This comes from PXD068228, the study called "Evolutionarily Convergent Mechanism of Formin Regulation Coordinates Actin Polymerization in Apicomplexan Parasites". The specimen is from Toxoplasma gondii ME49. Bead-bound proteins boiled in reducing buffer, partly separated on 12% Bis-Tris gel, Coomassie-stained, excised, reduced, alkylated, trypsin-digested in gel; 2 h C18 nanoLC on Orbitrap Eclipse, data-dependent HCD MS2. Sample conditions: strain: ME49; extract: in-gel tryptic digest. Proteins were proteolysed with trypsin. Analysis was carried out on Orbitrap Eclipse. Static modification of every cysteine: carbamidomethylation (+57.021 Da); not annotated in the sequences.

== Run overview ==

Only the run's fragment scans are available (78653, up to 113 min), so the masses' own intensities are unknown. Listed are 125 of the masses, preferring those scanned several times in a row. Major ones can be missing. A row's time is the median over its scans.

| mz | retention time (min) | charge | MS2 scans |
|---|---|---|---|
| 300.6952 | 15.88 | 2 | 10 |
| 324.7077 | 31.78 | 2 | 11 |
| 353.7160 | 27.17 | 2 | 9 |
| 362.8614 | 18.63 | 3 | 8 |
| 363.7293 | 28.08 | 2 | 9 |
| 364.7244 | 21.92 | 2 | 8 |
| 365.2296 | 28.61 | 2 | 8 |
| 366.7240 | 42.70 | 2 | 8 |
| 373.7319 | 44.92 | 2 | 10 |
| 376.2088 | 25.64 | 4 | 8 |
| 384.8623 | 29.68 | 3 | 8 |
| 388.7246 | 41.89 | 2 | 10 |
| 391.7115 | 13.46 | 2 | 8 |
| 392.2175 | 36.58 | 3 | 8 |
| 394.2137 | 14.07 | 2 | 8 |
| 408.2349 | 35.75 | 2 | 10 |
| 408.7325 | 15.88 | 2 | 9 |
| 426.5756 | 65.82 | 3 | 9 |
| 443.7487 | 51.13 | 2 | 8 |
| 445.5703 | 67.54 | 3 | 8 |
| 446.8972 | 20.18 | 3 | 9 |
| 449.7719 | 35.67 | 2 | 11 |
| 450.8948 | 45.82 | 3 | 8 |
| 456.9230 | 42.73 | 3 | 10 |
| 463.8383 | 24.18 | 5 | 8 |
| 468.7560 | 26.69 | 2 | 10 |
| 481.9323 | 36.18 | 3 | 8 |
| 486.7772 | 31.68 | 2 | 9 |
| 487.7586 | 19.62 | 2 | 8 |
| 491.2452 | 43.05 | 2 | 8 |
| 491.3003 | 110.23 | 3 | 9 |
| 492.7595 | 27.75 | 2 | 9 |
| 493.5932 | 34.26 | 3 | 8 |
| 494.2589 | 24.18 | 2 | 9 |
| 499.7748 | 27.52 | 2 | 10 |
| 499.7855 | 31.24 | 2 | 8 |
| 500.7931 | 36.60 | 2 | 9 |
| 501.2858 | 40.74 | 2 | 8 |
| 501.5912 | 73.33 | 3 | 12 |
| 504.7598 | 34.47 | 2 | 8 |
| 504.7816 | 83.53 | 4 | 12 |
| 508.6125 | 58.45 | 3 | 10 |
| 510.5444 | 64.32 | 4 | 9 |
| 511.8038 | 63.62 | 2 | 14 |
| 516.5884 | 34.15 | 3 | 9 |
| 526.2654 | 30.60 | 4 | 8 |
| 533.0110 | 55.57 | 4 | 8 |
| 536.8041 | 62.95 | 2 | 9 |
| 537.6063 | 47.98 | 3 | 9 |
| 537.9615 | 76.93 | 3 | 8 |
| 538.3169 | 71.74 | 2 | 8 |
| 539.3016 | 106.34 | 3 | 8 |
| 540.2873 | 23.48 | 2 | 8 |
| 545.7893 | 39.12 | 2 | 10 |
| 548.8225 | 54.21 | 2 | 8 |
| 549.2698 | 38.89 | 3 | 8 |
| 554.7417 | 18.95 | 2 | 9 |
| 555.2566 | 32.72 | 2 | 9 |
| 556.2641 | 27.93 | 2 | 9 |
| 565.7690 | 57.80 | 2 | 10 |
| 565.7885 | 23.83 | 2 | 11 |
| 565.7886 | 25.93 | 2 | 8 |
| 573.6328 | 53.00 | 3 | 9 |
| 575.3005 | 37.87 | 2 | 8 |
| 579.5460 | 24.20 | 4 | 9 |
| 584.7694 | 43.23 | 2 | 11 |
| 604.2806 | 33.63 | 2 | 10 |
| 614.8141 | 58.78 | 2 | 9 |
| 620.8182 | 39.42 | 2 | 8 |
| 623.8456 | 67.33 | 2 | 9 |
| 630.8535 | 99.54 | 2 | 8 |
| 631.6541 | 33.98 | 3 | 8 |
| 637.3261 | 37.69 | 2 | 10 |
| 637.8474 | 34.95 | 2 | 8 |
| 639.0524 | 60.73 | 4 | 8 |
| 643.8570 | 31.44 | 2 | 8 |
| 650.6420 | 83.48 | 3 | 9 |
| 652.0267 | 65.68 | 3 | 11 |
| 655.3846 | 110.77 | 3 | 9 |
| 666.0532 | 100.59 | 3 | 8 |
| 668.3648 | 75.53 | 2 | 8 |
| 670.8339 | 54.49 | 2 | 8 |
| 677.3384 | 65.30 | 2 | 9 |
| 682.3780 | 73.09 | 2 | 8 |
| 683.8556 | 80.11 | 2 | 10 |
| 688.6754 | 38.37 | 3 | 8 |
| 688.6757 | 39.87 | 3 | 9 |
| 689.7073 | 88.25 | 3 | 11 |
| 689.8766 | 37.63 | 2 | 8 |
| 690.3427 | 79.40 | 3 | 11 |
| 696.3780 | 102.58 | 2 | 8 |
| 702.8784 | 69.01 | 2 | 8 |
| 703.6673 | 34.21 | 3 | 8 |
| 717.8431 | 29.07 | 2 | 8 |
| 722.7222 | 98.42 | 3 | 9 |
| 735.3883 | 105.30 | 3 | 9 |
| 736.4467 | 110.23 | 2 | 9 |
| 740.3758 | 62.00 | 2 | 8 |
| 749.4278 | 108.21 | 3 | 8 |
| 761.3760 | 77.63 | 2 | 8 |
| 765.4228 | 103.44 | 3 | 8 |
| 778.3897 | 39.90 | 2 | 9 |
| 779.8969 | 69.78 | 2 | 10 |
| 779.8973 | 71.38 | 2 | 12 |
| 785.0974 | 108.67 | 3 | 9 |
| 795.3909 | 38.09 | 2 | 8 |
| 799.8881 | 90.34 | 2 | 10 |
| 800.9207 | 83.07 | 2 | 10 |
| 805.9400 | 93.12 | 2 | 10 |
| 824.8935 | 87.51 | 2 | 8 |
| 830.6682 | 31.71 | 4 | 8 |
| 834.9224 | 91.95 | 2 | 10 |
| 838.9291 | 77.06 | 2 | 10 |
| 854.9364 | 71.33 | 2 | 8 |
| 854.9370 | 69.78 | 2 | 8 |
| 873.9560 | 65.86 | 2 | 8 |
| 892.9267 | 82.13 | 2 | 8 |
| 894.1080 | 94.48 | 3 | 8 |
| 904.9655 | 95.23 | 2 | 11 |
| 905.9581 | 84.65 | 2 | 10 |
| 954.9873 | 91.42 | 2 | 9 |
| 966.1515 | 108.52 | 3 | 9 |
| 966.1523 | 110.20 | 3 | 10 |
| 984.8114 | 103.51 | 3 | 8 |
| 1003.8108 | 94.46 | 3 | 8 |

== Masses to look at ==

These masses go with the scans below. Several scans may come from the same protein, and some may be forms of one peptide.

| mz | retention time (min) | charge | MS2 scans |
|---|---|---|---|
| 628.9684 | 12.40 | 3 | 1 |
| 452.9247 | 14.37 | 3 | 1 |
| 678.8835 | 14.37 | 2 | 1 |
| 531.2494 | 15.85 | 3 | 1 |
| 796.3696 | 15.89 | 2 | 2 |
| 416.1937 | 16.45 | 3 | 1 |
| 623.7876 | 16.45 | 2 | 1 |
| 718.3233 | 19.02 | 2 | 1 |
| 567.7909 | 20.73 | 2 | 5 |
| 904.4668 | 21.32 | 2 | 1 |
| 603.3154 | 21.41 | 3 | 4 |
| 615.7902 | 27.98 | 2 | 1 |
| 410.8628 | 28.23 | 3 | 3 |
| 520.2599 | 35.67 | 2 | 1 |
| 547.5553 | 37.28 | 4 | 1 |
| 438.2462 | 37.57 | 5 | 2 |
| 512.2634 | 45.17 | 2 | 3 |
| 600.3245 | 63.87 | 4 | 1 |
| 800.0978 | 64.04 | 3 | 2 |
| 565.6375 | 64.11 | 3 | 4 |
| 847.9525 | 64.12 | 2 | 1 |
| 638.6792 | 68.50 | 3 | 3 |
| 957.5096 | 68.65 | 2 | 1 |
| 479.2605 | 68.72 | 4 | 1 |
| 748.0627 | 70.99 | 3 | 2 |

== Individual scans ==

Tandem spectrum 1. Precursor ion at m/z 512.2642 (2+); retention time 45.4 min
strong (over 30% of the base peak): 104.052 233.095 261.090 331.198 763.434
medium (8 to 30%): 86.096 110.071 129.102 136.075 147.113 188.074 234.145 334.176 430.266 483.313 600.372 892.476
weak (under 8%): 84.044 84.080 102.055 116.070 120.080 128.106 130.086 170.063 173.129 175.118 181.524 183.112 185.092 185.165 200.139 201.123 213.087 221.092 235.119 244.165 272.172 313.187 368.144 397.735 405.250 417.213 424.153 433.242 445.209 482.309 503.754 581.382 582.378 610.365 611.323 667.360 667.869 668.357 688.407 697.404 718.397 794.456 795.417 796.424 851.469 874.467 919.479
What each peak is: 84.044 (imm E-H2O); 84.080 (imm K-NH3); 86.096 (imm L/I); 102.055 (imm E); 104.052 (imm M); 129.102 (y1-H2O); 130.086 (y1-NH3); 136.075 (imm Y); 147.113 (y1); 185.092 (int(PS)); 221.092 (int(YG)); 233.095 (a2); 234.145 (y2); 261.090 (b2); 313.187 (y3-H2O); 331.198 (y3); 334.176 (int(YGL)); 424.153 (b3); 430.266 (y4); 433.242 (int(YGLV)); 503.754 (parent-NH3²⁺); 600.372 (y6); 763.434 (y7); 874.467 (y8-H2O); 892.476 (y8)
ID: MEYGLVPSK (confidence 99%)
Protein: Transmembrane protein (TGME49_311230, A0A125YPQ0)

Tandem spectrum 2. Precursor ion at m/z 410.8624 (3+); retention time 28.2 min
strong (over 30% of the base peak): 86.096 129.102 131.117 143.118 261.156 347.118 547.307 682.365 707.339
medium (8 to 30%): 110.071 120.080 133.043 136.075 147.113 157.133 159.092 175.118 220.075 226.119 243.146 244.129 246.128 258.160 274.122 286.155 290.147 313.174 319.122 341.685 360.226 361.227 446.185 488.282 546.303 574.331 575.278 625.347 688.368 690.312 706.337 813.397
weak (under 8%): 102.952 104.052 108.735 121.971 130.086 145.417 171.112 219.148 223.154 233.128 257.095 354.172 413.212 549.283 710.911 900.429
What each peak is: 86.096 (imm L/I); 104.052 (imm M); 110.071 (imm H); 133.043 (imm C(cam)); 143.118 (a2); 171.112 (b2); 175.118 (y1); 313.174 (y5²⁺); 341.685 (y6²⁺); 488.282 (y4); 625.347 (y5); 682.365 (y6); 813.397 (y7); 900.429 (y8)
ID: GICSMGHELAR (confidence 99%)
Protein: Transmembrane protein (TGME49_311230, A0A125YPQ0)

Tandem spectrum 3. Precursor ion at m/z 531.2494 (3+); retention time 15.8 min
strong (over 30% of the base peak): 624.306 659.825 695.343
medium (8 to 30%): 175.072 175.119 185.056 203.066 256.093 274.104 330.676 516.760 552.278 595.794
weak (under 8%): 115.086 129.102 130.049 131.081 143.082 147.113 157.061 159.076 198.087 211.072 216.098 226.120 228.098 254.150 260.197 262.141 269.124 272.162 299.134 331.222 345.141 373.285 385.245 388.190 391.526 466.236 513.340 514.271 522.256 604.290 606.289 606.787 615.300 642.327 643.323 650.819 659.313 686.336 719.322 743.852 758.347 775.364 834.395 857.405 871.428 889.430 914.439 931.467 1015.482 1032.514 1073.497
What each peak is: 115.086 (int(AA-CO)); 131.081 (int(SA-CO)); 143.082 (int(AA)); 159.076 (int(SA)); 175.072 (a2); 175.119 (y1); 185.056 (b2-H2O); 198.087 (int(AGS-H2O)); 203.066 (b2); 216.098 (int(AGS)); 256.093 (b3-H2O); 274.104 (b3); 330.676 (y5²⁺); 331.222 (y2); 345.141 (b4); 388.190 (y6²⁺); 466.236 (y8²⁺); 514.271 (y4-NH3); 516.760 (y9²⁺); 552.278 (y10²⁺); 595.794 (y11²⁺); 615.300 (y12-H2O²⁺); 624.306 (y12²⁺); 643.323 (y5-NH3); 650.819 (y13-H2O²⁺); 659.825 (y13²⁺); 686.336 (y14-H2O²⁺); 695.343 (y14²⁺); 758.347 (y6-NH3); 914.439 (y8-NH3); 931.467 (y8); 1015.482 (y9-NH3); 1032.514 (y9)
ID: DSAAGSATGVDEAERR (confidence 99%)
Protein: Transmembrane protein (TGME49_311230, A0A125YPQ0)

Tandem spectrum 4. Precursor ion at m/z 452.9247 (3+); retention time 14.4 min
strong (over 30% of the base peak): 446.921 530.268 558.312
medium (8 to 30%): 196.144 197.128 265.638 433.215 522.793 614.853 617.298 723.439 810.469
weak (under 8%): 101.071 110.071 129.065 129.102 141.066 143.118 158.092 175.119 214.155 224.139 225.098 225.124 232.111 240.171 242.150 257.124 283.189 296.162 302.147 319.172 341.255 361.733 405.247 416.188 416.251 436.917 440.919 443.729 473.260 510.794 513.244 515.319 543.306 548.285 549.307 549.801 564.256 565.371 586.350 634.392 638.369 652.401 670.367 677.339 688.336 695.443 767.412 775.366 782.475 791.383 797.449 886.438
What each peak is: 101.071 (a1); 158.092 (y1-NH3); 175.119 (y1); 214.155 (a2); 224.139 (b2-H2O); 225.124 (b2-NH3); 242.150 (b2); 257.124 (y5-NH3²⁺); 265.638 (y5²⁺); 283.189 (b5-NH3²⁺); 296.162 (b3-NH3); 302.147 (y3-NH3); 319.172 (y3); 341.255 (int(AVK[Trimethyl])); 361.733 (b7-H2O²⁺); 405.247 (b8-H2O²⁺); 416.188 (y4-NH3); 416.251 (int(K[Trimethyl]SAS)); 433.215 (y4); 446.921 (parent-H2O³⁺); 473.260 (y9²⁺); 510.794 (b10-H2O²⁺); 513.244 (y5-NH3); 522.793 (y10²⁺); 530.268 (y5); 549.307 (y11-H2O²⁺); 549.801 (y11-NH3²⁺); 558.312 (y11²⁺); 565.371 (b5-NH3); 614.853 (y12²⁺); 617.298 (y6); 652.401 (b6-NH3); 688.336 (y7); 723.439 (b7-NH3); 775.366 (y8); 810.469 (b8-NH3)
ID: QLAVK[Trimethyl]SASPNSGR (confidence 90%)
Protein: Transmembrane protein (TGME49_311230, A0A125YPQ0)

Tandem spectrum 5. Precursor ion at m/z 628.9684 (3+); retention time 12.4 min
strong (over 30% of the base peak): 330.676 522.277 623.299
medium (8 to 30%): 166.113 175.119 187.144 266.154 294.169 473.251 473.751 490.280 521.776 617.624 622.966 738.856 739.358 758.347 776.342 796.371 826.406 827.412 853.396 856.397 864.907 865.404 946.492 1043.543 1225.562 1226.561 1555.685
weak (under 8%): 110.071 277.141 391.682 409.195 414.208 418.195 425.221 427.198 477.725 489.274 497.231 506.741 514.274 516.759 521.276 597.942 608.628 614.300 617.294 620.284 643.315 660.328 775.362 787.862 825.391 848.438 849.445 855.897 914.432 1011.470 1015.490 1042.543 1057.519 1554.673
Compared with scan 3, this peptide measures about 293.16 Da heavier. Recurring here: scan 3's y1, y5²⁺ and y9²⁺.
What each peak is: 110.071 (imm H); 166.113 (y2²⁺); 175.119 (y1); 266.154 (y4²⁺); 277.141 (b2-NH3); 294.169 (b2); 330.676 (y5²⁺); 391.682 (b8²⁺); 409.195 (b3); 418.195 (b9-H2O²⁺); 427.198 (b9²⁺); 477.725 (b10²⁺); 497.231 (b11-H2O²⁺); 514.274 (y4-NH3); 516.759 (y9²⁺); 620.284 (b6-H2O); 622.966 (parent-H2O³⁺); 623.299 (parent-NH3³⁺); 643.315 (y5-NH3); 738.856 (y15²⁺); 739.358 (y15²⁺ isotope); 758.347 (y6-NH3); 775.362 (y6); 787.862 (y16-NH3²⁺); 796.371 (y16²⁺); 853.396 (b9); 855.897 (b17²⁺); 856.397 (b17²⁺ isotope); 865.404 (y17-H2O²⁺); 914.432 (y8-NH3); 1011.470 (b11); 1015.490 (y9-NH3); 1225.562 (b13); 1226.561 (b13 isotope); 1554.673 (b16); 1555.685 (b16 isotope)
ID: HRDSAAGSATGVDEAERR (confidence 99%)
Protein: Transmembrane protein (TGME49_311230, A0A125YPQ0)

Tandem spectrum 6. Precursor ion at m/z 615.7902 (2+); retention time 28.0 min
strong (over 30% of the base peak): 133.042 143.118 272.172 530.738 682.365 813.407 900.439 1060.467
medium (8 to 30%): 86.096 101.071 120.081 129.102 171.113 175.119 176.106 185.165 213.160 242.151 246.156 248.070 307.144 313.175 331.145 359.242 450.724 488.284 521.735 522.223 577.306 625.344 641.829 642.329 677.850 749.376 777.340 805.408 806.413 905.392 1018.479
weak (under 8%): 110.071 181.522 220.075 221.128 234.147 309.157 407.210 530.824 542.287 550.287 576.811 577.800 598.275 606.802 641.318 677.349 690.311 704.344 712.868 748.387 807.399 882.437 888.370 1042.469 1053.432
The same neutral mass as scan 2, in a different charge state and at about the same time. Recurring here: that scan's b2, y1, y4, y5, y5²⁺, y6, y7 and y8.
What each peak is: 86.096 (imm L/I); 110.071 (imm H); 133.042 (imm C(cam)); 143.118 (a2); 171.113 (b2); 175.119 (y1); 220.075 (int(CS-CO)); 246.156 (y2); 248.070 (int(CS)); 313.175 (y5²⁺); 331.145 (b3); 359.242 (y3); 407.210 (y7²⁺); 450.724 (y8²⁺); 488.284 (y4); 521.735 (y9-H2O²⁺); 522.223 (y9-NH3²⁺); 530.738 (y9²⁺); 625.344 (y5); 682.365 (y6); 813.407 (y7); 882.437 (y8-H2O); 900.439 (y8); 1042.469 (y9-H2O); 1060.467 (y9)
ID: GICSMGHELAR (confidence 99%)
Protein: Transmembrane protein (TGME49_311230, A0A125YPQ0)

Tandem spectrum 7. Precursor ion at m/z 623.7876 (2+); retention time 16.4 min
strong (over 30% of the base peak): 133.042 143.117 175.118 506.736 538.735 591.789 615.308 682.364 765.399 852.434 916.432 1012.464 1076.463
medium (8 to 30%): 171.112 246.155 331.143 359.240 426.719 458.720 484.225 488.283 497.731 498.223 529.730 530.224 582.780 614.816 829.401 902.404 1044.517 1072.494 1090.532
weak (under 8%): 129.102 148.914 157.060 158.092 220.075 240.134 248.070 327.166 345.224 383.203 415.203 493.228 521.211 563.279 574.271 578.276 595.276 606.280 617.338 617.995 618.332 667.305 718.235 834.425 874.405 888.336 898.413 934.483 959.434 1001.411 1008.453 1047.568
Compared with scan 6, the neutral mass is about 15.99 Da heavier. Shared peaks include scan 6's b2, b3, y1, y2, y3, y4 and y6. Moved by the same mass, divided by the ion's charge: that scan's y7 to 829.401, y7²⁺ to 415.203, y8 to 916.432, y8²⁺ to 458.720, y9 to 1076.463.
What each peak is: 133.042 (imm C(cam)); 143.117 (a2); 158.092 (y1-NH3); 171.112 (b2); 175.118 (y1); 220.075 (int(CS-CO)); 246.155 (y2); 248.070 (int(CS)); 331.143 (b3); 359.240 (y3); 383.203 (y7-CH4SO²⁺); 415.203 (y7²⁺); 426.719 (y8-CH4SO²⁺); 458.720 (y8²⁺); 488.283 (y4); 506.736 (y9-CH4SO²⁺); 529.730 (y9-H2O²⁺); 530.224 (y9-NH3²⁺); 538.735 (y9²⁺); 563.279 (y10-CH4SO²⁺); 591.789 (parent-CH4SO²⁺); 595.276 (y10²⁺); 682.364 (y6); 765.399 (y7-CH4SO); 829.401 (y7); 852.434 (y8-CH4SO); 888.336 (b8); 898.413 (y8-H2O); 916.432 (y8); 1001.411 (b9); 1008.453 (b10-CH4SO); 1012.464 (y9-CH4SO); 1076.463 (y9)
ID: GICSM[Oxidation]GHELAR (confidence 99%)
Protein: Transmembrane protein (TGME49_311230, A0A125YPQ0)

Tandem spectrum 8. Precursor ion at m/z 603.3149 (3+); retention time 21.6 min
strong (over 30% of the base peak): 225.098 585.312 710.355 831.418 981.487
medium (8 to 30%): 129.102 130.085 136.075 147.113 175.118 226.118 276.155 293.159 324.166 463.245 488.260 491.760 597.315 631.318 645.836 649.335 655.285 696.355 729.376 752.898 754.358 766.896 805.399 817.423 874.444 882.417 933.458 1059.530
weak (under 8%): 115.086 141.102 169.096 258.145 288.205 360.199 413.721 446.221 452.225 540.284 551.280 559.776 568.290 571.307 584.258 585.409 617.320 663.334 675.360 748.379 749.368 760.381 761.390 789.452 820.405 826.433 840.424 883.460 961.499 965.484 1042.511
What each peak is: 129.102 (y1-H2O); 130.085 (y1-NH3); 147.113 (y1); 258.145 (y2-H2O); 276.155 (y2); 413.721 (y8²⁺); 463.245 (b8²⁺); 491.760 (b9²⁺); 540.284 (b10²⁺); 551.280 (y16³⁺); 597.315 (parent-H2O³⁺); 617.320 (b12²⁺); 645.836 (b13²⁺); 710.355 (b14²⁺); 729.376 (y7); 748.379 (y15²⁺); 766.896 (b15²⁺); 817.423 (y16-H2O²⁺); 826.433 (y8); 831.418 (b16²⁺); 883.460 (y9); 965.484 (b9-NH3)
ID: RRPLSEGEGPPGGELEK (confidence 99%)
Protein: Transmembrane protein (TGME49_311230, A0A125YPQ0)
Apparently also in the isolation window: APPPQGTPQQGYPQGGAR (3+, m/z 602.97): 169.096 (b2); 175.118 (y1); 360.199 (y4); 488.260 (y5); 585.312 (y6); 649.335 (b7); 805.399 (y8); 874.444 (b9); 933.458 (y9); 1059.530 (b11)

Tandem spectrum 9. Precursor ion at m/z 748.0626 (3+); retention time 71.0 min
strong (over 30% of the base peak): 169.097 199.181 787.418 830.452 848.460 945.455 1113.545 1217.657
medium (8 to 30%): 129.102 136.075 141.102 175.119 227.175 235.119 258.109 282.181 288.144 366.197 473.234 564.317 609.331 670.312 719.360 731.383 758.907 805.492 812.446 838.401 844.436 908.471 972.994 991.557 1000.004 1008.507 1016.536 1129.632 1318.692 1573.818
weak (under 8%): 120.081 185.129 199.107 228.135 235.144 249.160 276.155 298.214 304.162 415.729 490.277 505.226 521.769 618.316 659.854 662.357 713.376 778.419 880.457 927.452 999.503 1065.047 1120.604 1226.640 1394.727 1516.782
What each peak is: 129.102 (y1-H2O); 141.102 (int(PA-CO)); 169.097 (int(PA)); 185.129 (int(AI)); 228.135 (int(LN)); 235.119 (b2); 276.155 (y2); 282.181 (int(PAI)); 288.144 (b3-H2O); 366.197 (b8-H2O²⁺); 415.729 (b9-H2O²⁺); 473.234 (y8²⁺); 490.277 (b5); 505.226 (y4); 618.316 (y5); 662.357 (b7); 719.360 (y6); 731.383 (b8-H2O); 830.452 (b9-H2O); 848.460 (b9); 927.452 (y8-H2O); 945.455 (y8); 1016.536 (b11); 1113.545 (y10); 1129.632 (b12); 1226.640 (y11); 1394.727 (y13)
ID: HPAIATASVPALPAPETLNDEK (confidence 99%)
Protein: Transmembrane protein (TGME49_311230, A0A125YPQ0)

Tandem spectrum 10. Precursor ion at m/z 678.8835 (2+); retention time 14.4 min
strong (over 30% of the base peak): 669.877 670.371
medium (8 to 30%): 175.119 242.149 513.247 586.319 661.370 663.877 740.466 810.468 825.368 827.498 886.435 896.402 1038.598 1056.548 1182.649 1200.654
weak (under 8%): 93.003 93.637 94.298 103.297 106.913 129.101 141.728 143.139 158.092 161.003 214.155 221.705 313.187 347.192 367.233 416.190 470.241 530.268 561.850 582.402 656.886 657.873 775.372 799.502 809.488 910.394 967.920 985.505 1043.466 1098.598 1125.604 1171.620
Same neutral mass as scan 4, at another charge and at about the same time. Recurring here: scan 4's b2, y1, y5 and y8.
What each peak is: 158.092 (y1-NH3); 175.119 (y1); 214.155 (a2); 242.149 (b2); 313.187 (b3); 416.190 (y4-NH3); 513.247 (y5-NH3); 530.268 (y5); 582.402 (b5); 669.877 (parent-H2O²⁺); 670.371 (parent-NH3²⁺); 740.466 (b7); 775.372 (y8); 799.502 (a8); 809.488 (b8-H2O); 810.468 (b8-NH3); 827.498 (b8); 1038.598 (b10); 1098.598 (y11-NH3); 1182.649 (b12)
ID: QLAVK[Trimethyl]SASPNSGR (confidence 75%); else anything else (confidence 25%)
Protein: Transmembrane protein (TGME49_311230, A0A125YPQ0), if the peptide is right

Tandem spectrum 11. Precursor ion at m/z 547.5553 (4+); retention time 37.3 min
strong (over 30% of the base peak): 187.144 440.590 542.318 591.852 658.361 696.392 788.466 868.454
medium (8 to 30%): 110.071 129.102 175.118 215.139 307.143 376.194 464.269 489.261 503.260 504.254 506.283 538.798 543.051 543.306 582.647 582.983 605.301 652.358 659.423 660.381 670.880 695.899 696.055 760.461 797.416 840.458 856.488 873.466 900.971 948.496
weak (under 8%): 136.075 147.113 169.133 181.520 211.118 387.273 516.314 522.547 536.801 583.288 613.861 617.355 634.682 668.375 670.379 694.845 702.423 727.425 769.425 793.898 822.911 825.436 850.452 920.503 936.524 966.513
What each peak is: 110.071 (imm H); 175.118 (y1); 187.144 (a2); 215.139 (b2); 387.273 (y3); 440.590 (y12³⁺); 464.269 (y13³⁺); 503.260 (b9²⁺); 516.314 (y4); 542.318 (y10²⁺); 543.051 (parent-H2O⁴⁺); 543.306 (parent-H2O⁴⁺ isotope); 582.647 (y16³⁺); 582.983 (y16³⁺ isotope); 591.852 (y11²⁺); 634.682 (y17³⁺); 658.361 (y18³⁺); 660.381 (y12²⁺); 668.375 (b6); 695.899 (y13²⁺); 696.055 (y19³⁺); 696.392 (y19³⁺ isotope); 769.425 (a7); 797.416 (b7); 840.458 (a8); 856.488 (y8); 868.454 (b8); 873.466 (y16²⁺); 900.971 (b17²⁺)
ID: TLARPEEAHVARPAATELVR (confidence 99%)
Protein: Transmembrane protein (TGME49_311230, A0A125YPQ0)

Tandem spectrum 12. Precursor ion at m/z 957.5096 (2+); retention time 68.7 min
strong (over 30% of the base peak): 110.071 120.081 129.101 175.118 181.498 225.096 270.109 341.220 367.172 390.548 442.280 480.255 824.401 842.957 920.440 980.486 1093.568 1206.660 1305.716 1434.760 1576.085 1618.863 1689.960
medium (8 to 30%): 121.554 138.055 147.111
What each peak is: 110.071 (imm H); 175.118 (y1); 225.096 (b2); 367.172 (b4); 442.280 (y4); 480.255 (b5); 1093.568 (b11); 1206.660 (y11); 1305.716 (y12); 1434.760 (y13); 1618.863 (y15); 1689.960 (y16)
ID: HSAALEVLGQSEHLPGLR (confidence 99%)
Protein: Transmembrane protein (TGME49_311230, A0A125YPQ0)

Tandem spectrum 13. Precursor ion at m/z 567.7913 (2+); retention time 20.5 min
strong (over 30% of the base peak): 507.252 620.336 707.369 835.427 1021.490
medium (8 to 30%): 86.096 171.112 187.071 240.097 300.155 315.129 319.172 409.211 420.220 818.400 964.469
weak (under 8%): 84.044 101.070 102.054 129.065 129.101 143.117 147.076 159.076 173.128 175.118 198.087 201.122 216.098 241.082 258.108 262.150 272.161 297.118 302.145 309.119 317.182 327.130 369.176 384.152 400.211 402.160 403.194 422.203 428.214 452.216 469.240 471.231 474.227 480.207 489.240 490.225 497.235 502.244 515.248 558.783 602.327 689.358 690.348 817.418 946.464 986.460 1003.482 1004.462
What each peak is: 84.044 (imm E-H2O); 86.096 (imm L/I); 101.070 (imm Q); 102.054 (imm E); 143.117 (a2); 159.076 (int(TG)); 171.112 (b2); 173.128 (int(SL-CO)); 175.118 (y1); 187.071 (int(GE)); 198.087 (int(QS-H2O)); 201.122 (int(SL)); 216.098 (int(QS)); 240.097 (int(EQ-H2O)); 258.108 (int(EQ)); 262.150 (y2); 272.161 (a3); 297.118 (int(GEQ-H2O)); 300.155 (b3); 302.145 (y3-NH3); 315.129 (int(GEQ)); 319.172 (y3); 402.160 (int(GEQS)); 403.194 (y4-NH3); 409.211 (y8-H2O²⁺); 420.220 (y4); 428.214 (b4); 474.227 (y9-NH3²⁺); 489.240 (y5-H2O); 490.225 (y5-NH3); 497.235 (b5-H2O); 502.244 (y10-H2O²⁺); 507.252 (y5); 515.248 (b5); 558.783 (parent-H2O²⁺); 602.327 (y6-H2O); 620.336 (y6); 689.358 (y7-H2O); 690.348 (y7-NH3); 707.369 (y7); 817.418 (y8-H2O); 818.400 (y8-NH3); 835.427 (y8); 946.464 (y9-H2O); 964.469 (y9); 1003.482 (y10-H2O); 1004.462 (y10-NH3); 1021.490 (y10)
ID: LGEQSLSTGSR (confidence 99%)
Protein: Transmembrane protein (TGME49_311230, A0A125YPQ0)

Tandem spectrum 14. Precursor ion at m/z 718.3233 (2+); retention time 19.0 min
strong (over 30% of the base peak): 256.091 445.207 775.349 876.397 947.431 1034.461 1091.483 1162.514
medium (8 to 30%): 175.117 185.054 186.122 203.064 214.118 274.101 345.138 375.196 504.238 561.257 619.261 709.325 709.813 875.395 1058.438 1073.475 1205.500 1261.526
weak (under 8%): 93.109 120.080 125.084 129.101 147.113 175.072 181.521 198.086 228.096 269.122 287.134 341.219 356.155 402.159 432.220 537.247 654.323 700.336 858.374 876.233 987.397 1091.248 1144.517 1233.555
Against scan 3, this peptide measures about 156.09 Da lighter. Shared peaks include scan 3's b2, b3, b4 and y1.
What each peak is: 175.072 (a2); 175.117 (y1); 185.054 (b2-H2O); 203.064 (b2); 256.091 (b3-H2O); 274.101 (b3); 287.134 (y2-NH3); 345.138 (b4); 375.196 (y3); 402.159 (b5); 504.238 (y4); 537.247 (y11-H2O²⁺); 619.261 (y5); 775.349 (y7); 858.374 (y8-H2O); 876.397 (y8); 947.431 (y9); 1034.461 (y10); 1073.475 (y11-H2O); 1091.483 (y11); 1144.517 (y12-H2O); 1162.514 (y12); 1233.555 (y13); 1261.526 (b14)
ID: DSAAGSATGVDEAER (confidence 90%)
Protein: Transmembrane protein (TGME49_311230, A0A125YPQ0)

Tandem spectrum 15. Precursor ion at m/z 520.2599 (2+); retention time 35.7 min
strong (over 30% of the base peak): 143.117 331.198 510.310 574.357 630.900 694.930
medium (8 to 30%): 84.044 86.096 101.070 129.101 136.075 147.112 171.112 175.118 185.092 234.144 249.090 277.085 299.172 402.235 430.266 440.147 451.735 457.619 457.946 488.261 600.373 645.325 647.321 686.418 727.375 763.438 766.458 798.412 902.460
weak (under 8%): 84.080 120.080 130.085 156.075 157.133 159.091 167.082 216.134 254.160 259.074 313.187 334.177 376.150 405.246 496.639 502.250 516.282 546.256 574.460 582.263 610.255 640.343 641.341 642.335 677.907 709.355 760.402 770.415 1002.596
Against scan 1, the neutral mass is about 15.99 Da heavier. Shared peaks include scan 1's y1, y2, y3, y4, y6 and y7. Shifted by that mass: scan 1's b2 to 277.085, b3 to 440.147.
What each peak is: 84.044 (imm E-H2O); 84.080 (imm K-NH3); 86.096 (imm L/I); 129.101 (y1-H2O); 130.085 (y1-NH3); 136.075 (imm Y); 147.112 (y1); 216.134 (y2-H2O); 234.144 (y2); 249.090 (a2); 259.074 (b2-H2O); 277.085 (b2); 313.187 (y3-H2O); 331.198 (y3); 334.177 (int(YGL)); 376.150 (b3-CH4SO); 430.266 (y4); 440.147 (b3); 488.261 (parent-CH4SO²⁺); 546.256 (b5-CH4SO); 600.373 (y6); 610.255 (b5); 645.325 (b6-CH4SO); 763.438 (y7)
ID: M[Oxidation]EYGLVPSK (confidence 99%)
Protein: Transmembrane protein (TGME49_311230, A0A125YPQ0)

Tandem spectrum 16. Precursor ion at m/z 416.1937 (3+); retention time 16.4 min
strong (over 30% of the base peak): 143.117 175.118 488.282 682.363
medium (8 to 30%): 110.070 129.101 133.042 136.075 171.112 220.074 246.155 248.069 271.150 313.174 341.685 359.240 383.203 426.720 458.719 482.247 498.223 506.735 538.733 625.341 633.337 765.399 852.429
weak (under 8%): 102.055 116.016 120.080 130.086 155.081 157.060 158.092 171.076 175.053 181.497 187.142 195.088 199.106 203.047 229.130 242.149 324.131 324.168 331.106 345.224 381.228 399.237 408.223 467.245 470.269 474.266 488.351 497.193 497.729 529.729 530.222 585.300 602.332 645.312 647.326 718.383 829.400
Same neutral mass as scan 7, at another charge and at about the same time. The peaks in common include scan 7's y1, y2, y3, y4, y6, y7, y8²⁺ and y9²⁺.
What each peak is: 102.055 (imm E); 110.070 (imm H); 133.042 (imm C(cam)); 143.117 (a2); 158.092 (y1-NH3); 171.112 (b2); 175.118 (y1); 195.088 (int(GH)); 220.074 (int(CS-CO)); 229.130 (y2-NH3); 246.155 (y2); 248.069 (int(CS)); 313.174 (y5²⁺); 324.131 (int(GHE)); 341.685 (y6²⁺); 359.240 (y3); 426.720 (y8-CH4SO²⁺); 458.719 (y8²⁺); 470.269 (y4-H2O); 488.282 (y4); 506.735 (y9-CH4SO²⁺); 529.729 (y9-H2O²⁺); 530.222 (y9-NH3²⁺); 538.733 (y9²⁺); 625.341 (y5); 682.363 (y6); 765.399 (y7-CH4SO); 829.400 (y7); 852.429 (y8-CH4SO)
ID: GICSM[Oxidation]GHELAR (confidence 99%)
Protein: Transmembrane protein (TGME49_311230, A0A125YPQ0)

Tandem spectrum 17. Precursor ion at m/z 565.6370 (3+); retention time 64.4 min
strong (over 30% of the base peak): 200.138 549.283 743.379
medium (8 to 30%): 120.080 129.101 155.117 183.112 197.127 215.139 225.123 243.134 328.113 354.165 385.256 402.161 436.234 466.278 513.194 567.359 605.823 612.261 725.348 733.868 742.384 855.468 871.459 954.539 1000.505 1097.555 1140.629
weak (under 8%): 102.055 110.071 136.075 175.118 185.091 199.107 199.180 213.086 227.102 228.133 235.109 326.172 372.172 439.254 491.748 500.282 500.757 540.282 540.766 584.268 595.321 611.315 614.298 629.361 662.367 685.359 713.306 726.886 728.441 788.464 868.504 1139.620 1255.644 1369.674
What each peak is: 102.055 (a1); 175.118 (y1); 199.107 (int(PE-CO)); 215.139 (a2); 225.123 (b2-H2O); 227.102 (int(PE)); 243.134 (b2); 326.172 (int(DLP)); 354.165 (b3-H2O); 372.172 (b3); 385.256 (y3); 436.234 (y7²⁺); 491.748 (y8-H2O²⁺); 500.282 (y4); 500.757 (y8²⁺); 540.282 (y9-H2O²⁺); 540.766 (y9-NH3²⁺); 549.283 (y9²⁺); 605.823 (y10²⁺); 611.315 (y5-H2O); 662.367 (y11²⁺); 713.306 (int(PEKNED)); 725.348 (y6-H2O); 726.886 (y12²⁺); 743.379 (y6); 871.459 (y7); 1000.505 (y8); 1097.555 (y9)
ID: ELELIPEKNEDLPR (confidence 99%)
Protein: Transmembrane protein (TGME49_311230, A0A125YPQ0)
Apparently also in the isolation window: NLPDDGQVIFEYRK (3+, m/z 565.29): 228.133 (b2); 466.278 (y3); 595.321 (y4); 612.261 (b6); 742.384 (y5); 855.468 (y6); 954.539 (y7); 1139.620 (y9); 1369.674 (y11)

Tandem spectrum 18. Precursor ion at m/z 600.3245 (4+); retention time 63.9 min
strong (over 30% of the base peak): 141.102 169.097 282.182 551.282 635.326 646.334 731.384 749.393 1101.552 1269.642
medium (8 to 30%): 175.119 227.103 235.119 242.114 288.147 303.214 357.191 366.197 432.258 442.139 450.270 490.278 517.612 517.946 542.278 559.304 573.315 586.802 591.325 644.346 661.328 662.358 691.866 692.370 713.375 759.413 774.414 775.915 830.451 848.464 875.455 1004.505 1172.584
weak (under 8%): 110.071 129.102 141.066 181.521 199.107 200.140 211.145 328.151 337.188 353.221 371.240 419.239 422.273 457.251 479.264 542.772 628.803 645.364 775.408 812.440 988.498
Relative to scan 9, this peptide measures about 156.10 Da heavier. Shared peaks include that scan's b2, b5, b7 and b9. Moved by the same mass: scan 9's y2 to 432.258 (y3 here), y4 to 661.328 (y5 here), y5 to 774.414 (y6 here), y6 to 875.455 (y7 here), y8 to 1101.552 (y9 here).
What each peak is: 110.071 (imm H); 141.102 (int(PA-CO)); 169.097 (int(PA)); 175.119 (y1); 199.107 (int(PE-CO)); 211.145 (int(LP)); 227.103 (int(PE)); 235.119 (b2); 282.182 (int(PAI)); 288.147 (b3-H2O); 303.214 (y2); 328.151 (int(PET)); 353.221 (int(PAIA)); 366.197 (b8-H2O²⁺); 419.239 (b4); 432.258 (y3); 450.270 (int(PALPA)); 490.278 (b5); 517.612 (y14³⁺); 517.946 (y14³⁺ isotope); 542.278 (y9-H2O²⁺); 542.772 (y9-NH3²⁺); 551.282 (y9²⁺); 573.315 (b6-H2O); 586.802 (y10²⁺); 591.325 (b6); 635.326 (y11²⁺); 644.346 (b7-H2O); 661.328 (y5); 662.358 (b7); 691.866 (y12²⁺); 692.370 (y12²⁺ isotope); 731.384 (b8-H2O); 749.393 (b8); 774.414 (y6); 775.915 (y14²⁺); 830.451 (b9-H2O); 848.464 (b9); 875.455 (y7); 1004.505 (y8); 1101.552 (y9); 1172.584 (y10); 1269.642 (y11)
ID: HPAIATASVPALPAPETLNDEKR (confidence 99%)
Protein: Transmembrane protein (TGME49_311230, A0A125YPQ0)

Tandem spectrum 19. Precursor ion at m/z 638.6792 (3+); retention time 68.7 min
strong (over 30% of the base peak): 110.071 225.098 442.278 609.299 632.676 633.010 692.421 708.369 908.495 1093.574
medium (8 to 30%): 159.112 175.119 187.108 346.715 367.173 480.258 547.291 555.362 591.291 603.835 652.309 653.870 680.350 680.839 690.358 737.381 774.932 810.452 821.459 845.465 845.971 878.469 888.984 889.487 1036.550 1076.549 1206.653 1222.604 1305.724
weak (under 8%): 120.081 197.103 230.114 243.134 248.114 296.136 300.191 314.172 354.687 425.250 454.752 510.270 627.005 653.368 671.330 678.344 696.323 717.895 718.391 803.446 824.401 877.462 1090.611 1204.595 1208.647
The same neutral mass as scan 12, in a different charge state and at about the same time. Recurring here: scan 12's b2, b4, b5, b11, y1, y4, y11 and y12.
What each peak is: 110.071 (imm H); 175.119 (y1); 197.103 (a2); 225.098 (b2); 230.114 (int(SAA)); 243.134 (int(LE)); 296.136 (b3); 314.172 (int(ALE)); 346.715 (y6²⁺); 354.687 (b7²⁺); 367.173 (b4); 425.250 (y4-NH3); 442.278 (y4); 454.752 (y8²⁺); 480.258 (b5); 510.270 (y9-NH3²⁺); 547.291 (b11²⁺); 555.362 (y5); 591.291 (b6-H2O); 603.835 (y11²⁺); 609.299 (b6); 632.676 (parent-H2O³⁺); 633.010 (parent-NH3³⁺); 653.368 (y12²⁺); 653.870 (y12²⁺ isotope); 671.330 (b13-H2O²⁺); 690.358 (b7-H2O); 692.421 (y6); 708.369 (b7); 717.895 (y13²⁺); 718.391 (y13²⁺ isotope); 803.446 (b8-H2O); 821.459 (b8); 845.465 (y16²⁺); 845.971 (y16²⁺ isotope); 878.469 (b9); 888.984 (y17²⁺); 889.487 (y17²⁺ isotope); 908.495 (y8); 1036.550 (y9); 1076.549 (b11-NH3); 1093.574 (b11); 1204.595 (b12-H2O); 1206.653 (y11); 1222.604 (b12); 1305.724 (y12)
ID: HSAALEVLGQSEHLPGLR (confidence 99%)
Protein: Transmembrane protein (TGME49_311230, A0A125YPQ0)

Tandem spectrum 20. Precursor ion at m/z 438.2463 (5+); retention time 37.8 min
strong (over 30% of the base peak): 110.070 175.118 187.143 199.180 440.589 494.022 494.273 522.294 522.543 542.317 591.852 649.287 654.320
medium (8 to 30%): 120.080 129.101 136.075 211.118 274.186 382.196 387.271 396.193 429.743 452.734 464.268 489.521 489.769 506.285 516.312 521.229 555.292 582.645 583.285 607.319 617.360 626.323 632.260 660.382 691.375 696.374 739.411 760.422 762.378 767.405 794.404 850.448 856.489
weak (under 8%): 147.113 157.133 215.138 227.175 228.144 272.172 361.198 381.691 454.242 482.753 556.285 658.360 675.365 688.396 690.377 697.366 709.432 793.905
Same neutral mass as scan 11, in a different charge state and at about the same time. Shared peaks include that scan's y8, y10²⁺, y11²⁺, y12²⁺, y12³⁺, y13³⁺, y16³⁺ and y18³⁺.
What each peak is: 110.070 (imm H); 175.118 (y1); 187.143 (a2); 215.138 (b2); 228.144 (int(AR)); 274.186 (y2); 387.271 (y3); 440.589 (y12³⁺); 454.242 (int(ARPE)); 464.268 (y13³⁺); 516.312 (y4); 542.317 (y10²⁺); 582.645 (y16³⁺); 591.852 (y11²⁺); 617.360 (y5); 658.360 (y18³⁺); 660.382 (y12²⁺); 688.396 (y6); 760.422 (y14²⁺); 850.448 (b8-H2O); 856.489 (y8)
ID: TLARPEEAHVARPAATELVR (confidence 99%)
Protein: Transmembrane protein (TGME49_311230, A0A125YPQ0)

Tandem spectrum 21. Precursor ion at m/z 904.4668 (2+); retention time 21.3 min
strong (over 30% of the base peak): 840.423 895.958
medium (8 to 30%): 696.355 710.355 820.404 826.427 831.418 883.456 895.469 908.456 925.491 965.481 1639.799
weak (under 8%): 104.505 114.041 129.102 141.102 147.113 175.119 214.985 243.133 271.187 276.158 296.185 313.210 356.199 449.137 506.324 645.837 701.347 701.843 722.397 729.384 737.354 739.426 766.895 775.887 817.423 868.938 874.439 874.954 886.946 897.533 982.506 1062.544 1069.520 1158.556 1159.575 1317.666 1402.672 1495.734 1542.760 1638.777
The same neutral mass as scan 8, at another charge and at about the same time. Shared peaks include scan 8's b14²⁺, b15²⁺, b16²⁺, y1, y2, y7, y8 and y9.
What each peak is: 129.102 (y1-H2O); 147.113 (y1); 243.133 (int(EL)); 276.158 (y2); 296.185 (b2-NH3); 313.210 (b2); 506.324 (b4-NH3); 645.837 (b13²⁺); 701.347 (b14-H2O²⁺); 701.843 (b14-NH3²⁺); 710.355 (b14²⁺); 722.397 (b6-NH3); 729.384 (y7); 739.426 (b6); 766.895 (b15²⁺); 817.423 (y16-H2O²⁺); 826.427 (y8); 831.418 (b16²⁺); 883.456 (y9); 895.469 (parent-H2O²⁺); 895.958 (parent-NH3²⁺); 908.456 (b8-NH3); 925.491 (b8); 965.481 (b9-NH3); 982.506 (b9); 1062.544 (b10-NH3); 1069.520 (y11); 1159.575 (b11-NH3); 1402.672 (b14-NH3); 1495.734 (y15)
ID: RRPLSEGEGPPGGELEK (confidence 99%)
Protein: Transmembrane protein (TGME49_311230, A0A125YPQ0)

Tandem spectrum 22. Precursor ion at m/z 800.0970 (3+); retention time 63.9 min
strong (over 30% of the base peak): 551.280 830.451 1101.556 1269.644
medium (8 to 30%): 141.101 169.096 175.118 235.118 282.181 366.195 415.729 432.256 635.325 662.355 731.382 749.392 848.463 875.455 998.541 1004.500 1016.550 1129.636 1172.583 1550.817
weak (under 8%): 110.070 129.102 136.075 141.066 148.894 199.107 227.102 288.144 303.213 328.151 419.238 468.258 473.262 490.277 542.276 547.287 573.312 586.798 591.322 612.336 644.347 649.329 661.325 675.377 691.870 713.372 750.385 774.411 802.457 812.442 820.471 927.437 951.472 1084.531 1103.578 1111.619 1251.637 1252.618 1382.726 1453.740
Same neutral mass as scan 18, at another charge and at about the same time. Shared peaks include scan 18's y8, y9, y9²⁺, y10, y10²⁺, y11, y11²⁺ and y12²⁺.
What each peak is: 110.070 (imm H); 141.101 (int(PA-CO)); 169.096 (int(PA)); 175.118 (y1); 199.107 (int(PE-CO)); 227.102 (int(PE)); 235.118 (b2); 282.181 (int(PAI)); 288.144 (b3-H2O); 303.213 (y2); 328.151 (int(PET)); 366.195 (b8-H2O²⁺); 415.729 (b9-H2O²⁺); 419.238 (b4); 432.256 (y3); 473.262 (b10²⁺); 490.277 (b5); 542.276 (y9-H2O²⁺); 547.287 (y4); 551.280 (y9²⁺); 573.312 (b6-H2O); 586.798 (y10²⁺); 591.322 (b6); 635.325 (y11²⁺); 644.347 (b7-H2O); 661.325 (y5); 662.355 (b7); 691.870 (y12²⁺); 731.382 (b8-H2O); 749.392 (b8); 774.411 (y6); 820.471 (a9); 830.451 (b9-H2O); 848.463 (b9); 875.455 (y7); 998.541 (b11-H2O); 1004.500 (y8); 1016.550 (b11); 1084.531 (y9-NH3); 1101.556 (y9); 1103.578 (b22-H2O²⁺); 1111.619 (b12-H2O); 1129.636 (b12); 1172.583 (y10); 1251.637 (y11-H2O); 1252.618 (y11-NH3); 1269.644 (y11); 1382.726 (y12); 1550.817 (y14)
ID: HPAIATASVPALPAPETLNDEKR (confidence 99%)
Protein: Transmembrane protein (TGME49_311230, A0A125YPQ0)

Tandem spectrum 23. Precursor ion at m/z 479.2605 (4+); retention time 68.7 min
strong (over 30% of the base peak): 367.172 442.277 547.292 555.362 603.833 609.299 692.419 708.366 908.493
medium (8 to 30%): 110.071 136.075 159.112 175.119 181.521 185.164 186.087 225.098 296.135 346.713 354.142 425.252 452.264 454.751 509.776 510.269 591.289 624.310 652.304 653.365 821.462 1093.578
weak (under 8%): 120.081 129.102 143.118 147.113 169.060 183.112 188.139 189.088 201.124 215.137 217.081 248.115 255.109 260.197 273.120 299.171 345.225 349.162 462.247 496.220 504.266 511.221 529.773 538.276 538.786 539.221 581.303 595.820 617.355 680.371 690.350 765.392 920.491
The same neutral mass as scan 19, in a different charge state and at about the same time. Shared peaks include that scan's y4, y5, y6, y6²⁺, y8, y8²⁺, y11²⁺ and y12²⁺.
What each peak is: 110.071 (imm H); 175.119 (y1); 186.087 (int(GQ)); 189.088 (int(SE-CO)); 217.081 (int(SE)); 225.098 (b2); 255.109 (int(GQS-H2O)); 273.120 (int(GQS)); 296.135 (b3); 299.171 (int(LGQ)); 345.225 (y3); 346.713 (y6²⁺); 349.162 (b4-H2O); 354.142 (int(SEH)); 367.172 (b4); 425.252 (y4-NH3); 442.277 (y4); 454.751 (y8²⁺); 462.247 (b5-H2O); 509.776 (y9-H2O²⁺); 510.269 (y9-NH3²⁺); 538.276 (b11-H2O²⁺); 547.292 (b11²⁺); 555.362 (y5); 581.303 (a6); 591.289 (b6-H2O); 603.833 (y11²⁺); 609.299 (b6); 653.365 (y12²⁺); 680.371 (a7); 690.350 (b7-H2O); 692.419 (y6); 708.366 (b7); 908.493 (y8)
ID: HSAALEVLGQSEHLPGLR (confidence 99%)
Protein: Transmembrane protein (TGME49_311230, A0A125YPQ0)

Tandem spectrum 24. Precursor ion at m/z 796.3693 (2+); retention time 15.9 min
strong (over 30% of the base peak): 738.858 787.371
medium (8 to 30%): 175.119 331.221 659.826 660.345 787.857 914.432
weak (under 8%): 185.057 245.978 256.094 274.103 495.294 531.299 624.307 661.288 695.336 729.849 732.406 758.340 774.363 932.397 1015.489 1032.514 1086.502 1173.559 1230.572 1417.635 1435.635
Same neutral mass as scan 3, at another charge and at about the same time. Recurring here: that scan's b3, y1, y2, y9, y12²⁺, y13²⁺ and y14²⁺.
What each peak is: 175.119 (y1); 185.057 (b2-H2O); 256.094 (b3-H2O); 274.103 (b3); 331.221 (y2); 531.299 (y4); 624.307 (y12²⁺); 659.826 (y13²⁺); 660.345 (y5); 661.288 (b8); 695.336 (y14²⁺); 729.849 (y15-H2O²⁺); 738.858 (y15²⁺); 758.340 (y6-NH3); 787.371 (parent-H2O²⁺); 787.857 (parent-NH3²⁺); 914.432 (y8-NH3); 932.397 (b11); 1015.489 (y9-NH3); 1032.514 (y9); 1086.502 (y10-NH3); 1173.559 (y11-NH3); 1230.572 (y12-NH3); 1417.635 (b15)
ID: DSAAGSATGVDEAERR (confidence 99%)
Protein: Transmembrane protein (TGME49_311230, A0A125YPQ0)

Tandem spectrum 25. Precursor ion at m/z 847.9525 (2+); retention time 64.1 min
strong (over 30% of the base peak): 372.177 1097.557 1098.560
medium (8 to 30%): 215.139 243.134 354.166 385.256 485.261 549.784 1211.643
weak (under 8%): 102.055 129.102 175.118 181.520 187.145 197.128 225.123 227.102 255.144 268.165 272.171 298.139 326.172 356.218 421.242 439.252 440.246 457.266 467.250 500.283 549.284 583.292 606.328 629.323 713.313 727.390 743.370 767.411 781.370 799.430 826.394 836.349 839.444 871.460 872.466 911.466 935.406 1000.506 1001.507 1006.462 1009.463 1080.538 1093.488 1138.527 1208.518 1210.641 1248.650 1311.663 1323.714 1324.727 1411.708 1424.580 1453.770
The same neutral mass as scan 17, in a different charge state and at about the same time. The peaks in common include scan 17's y1, y3, y4, y6, y7, y8, y9 and y9²⁺.
What each peak is: 102.055 (a1); 175.118 (y1); 215.139 (a2); 225.123 (b2-H2O); 227.102 (int(PE)); 243.134 (b2); 255.144 (y2-NH3); 272.171 (y2); 326.172 (int(DLP)); 354.166 (b3-H2O); 356.218 (int(LEL)); 372.177 (b3); 385.256 (y3); 457.266 (a4); 467.250 (b4-H2O); 485.261 (b4); 500.283 (y4); 549.284 (y9²⁺); 629.323 (y5); 713.313 (int(PEKNED)); 743.370 (y6); 839.444 (parent-NH3²⁺); 871.460 (y7); 872.466 (y7 isotope); 1000.506 (y8); 1080.538 (y9-NH3); 1097.557 (y9); 1210.641 (y10); 1323.714 (y11)
ID: ELELIPEKNEDLPR (confidence 99%)
Protein: Transmembrane protein (TGME49_311230, A0A125YPQ0)

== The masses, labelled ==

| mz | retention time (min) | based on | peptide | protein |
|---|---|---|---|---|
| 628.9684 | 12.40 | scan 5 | HRDSAAGSATGVDEAERR | Transmembrane protein (A0A125YPQ0) |
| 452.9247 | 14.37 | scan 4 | QLAVK[Trimethyl]SASPNSGR | Transmembrane protein (A0A125YPQ0) |
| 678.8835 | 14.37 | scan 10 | QLAVK[Trimethyl]SASPNSGR (uncertain) | Transmembrane protein (A0A125YPQ0), if the peptide is right |
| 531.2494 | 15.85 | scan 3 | DSAAGSATGVDEAERR | Transmembrane protein (A0A125YPQ0) |
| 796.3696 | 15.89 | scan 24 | DSAAGSATGVDEAERR | Transmembrane protein (A0A125YPQ0) |
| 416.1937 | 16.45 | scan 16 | GICSM[Oxidation]GHELAR | Transmembrane protein (A0A125YPQ0) |
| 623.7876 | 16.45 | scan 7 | GICSM[Oxidation]GHELAR | Transmembrane protein (A0A125YPQ0) |
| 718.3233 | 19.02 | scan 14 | DSAAGSATGVDEAER | Transmembrane protein (A0A125YPQ0) |
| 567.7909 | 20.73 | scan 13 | LGEQSLSTGSR | Transmembrane protein (A0A125YPQ0) |
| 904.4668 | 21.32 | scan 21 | RRPLSEGEGPPGGELEK | Transmembrane protein (A0A125YPQ0) |
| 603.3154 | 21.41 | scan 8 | RRPLSEGEGPPGGELEK | Transmembrane protein (A0A125YPQ0) |
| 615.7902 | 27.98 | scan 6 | GICSMGHELAR | Transmembrane protein (A0A125YPQ0) |
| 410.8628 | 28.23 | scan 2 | GICSMGHELAR | Transmembrane protein (A0A125YPQ0) |
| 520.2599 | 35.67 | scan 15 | M[Oxidation]EYGLVPSK | Transmembrane protein (A0A125YPQ0) |
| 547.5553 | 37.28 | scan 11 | TLARPEEAHVARPAATELVR | Transmembrane protein (A0A125YPQ0) |
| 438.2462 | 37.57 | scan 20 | TLARPEEAHVARPAATELVR | Transmembrane protein (A0A125YPQ0) |
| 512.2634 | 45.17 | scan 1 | MEYGLVPSK | Transmembrane protein (A0A125YPQ0) |
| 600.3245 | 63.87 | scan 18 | HPAIATASVPALPAPETLNDEKR | Transmembrane protein (A0A125YPQ0) |
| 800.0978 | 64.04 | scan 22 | HPAIATASVPALPAPETLNDEKR | Transmembrane protein (A0A125YPQ0) |
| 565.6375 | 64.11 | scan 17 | ELELIPEKNEDLPR | Transmembrane protein (A0A125YPQ0) |
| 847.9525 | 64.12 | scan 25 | ELELIPEKNEDLPR | Transmembrane protein (A0A125YPQ0) |
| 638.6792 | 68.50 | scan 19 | HSAALEVLGQSEHLPGLR | Transmembrane protein (A0A125YPQ0) |
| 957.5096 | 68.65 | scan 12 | HSAALEVLGQSEHLPGLR | Transmembrane protein (A0A125YPQ0) |
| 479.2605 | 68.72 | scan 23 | HSAALEVLGQSEHLPGLR | Transmembrane protein (A0A125YPQ0) |
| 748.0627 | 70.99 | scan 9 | HPAIATASVPALPAPETLNDEK | Transmembrane protein (A0A125YPQ0) |

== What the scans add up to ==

- Scans 1, 2, 3, 4, 5, 6, 7, 8, 9, 11, 12, 13, 14, 15, 16, 17, 18, 19, 20, 21, 22, 23, 24 and 25: 13 peptides of Transmembrane protein (TGME49_311230, A0A125YPQ0). These scans cover residues 4276-4292, 4371-4384, 4439-4469, 4488-4507, 4516-4538, 4551-4570, 4584-4594 and 4643-4660 of its 4690 residues. Scan 10 may belong here too.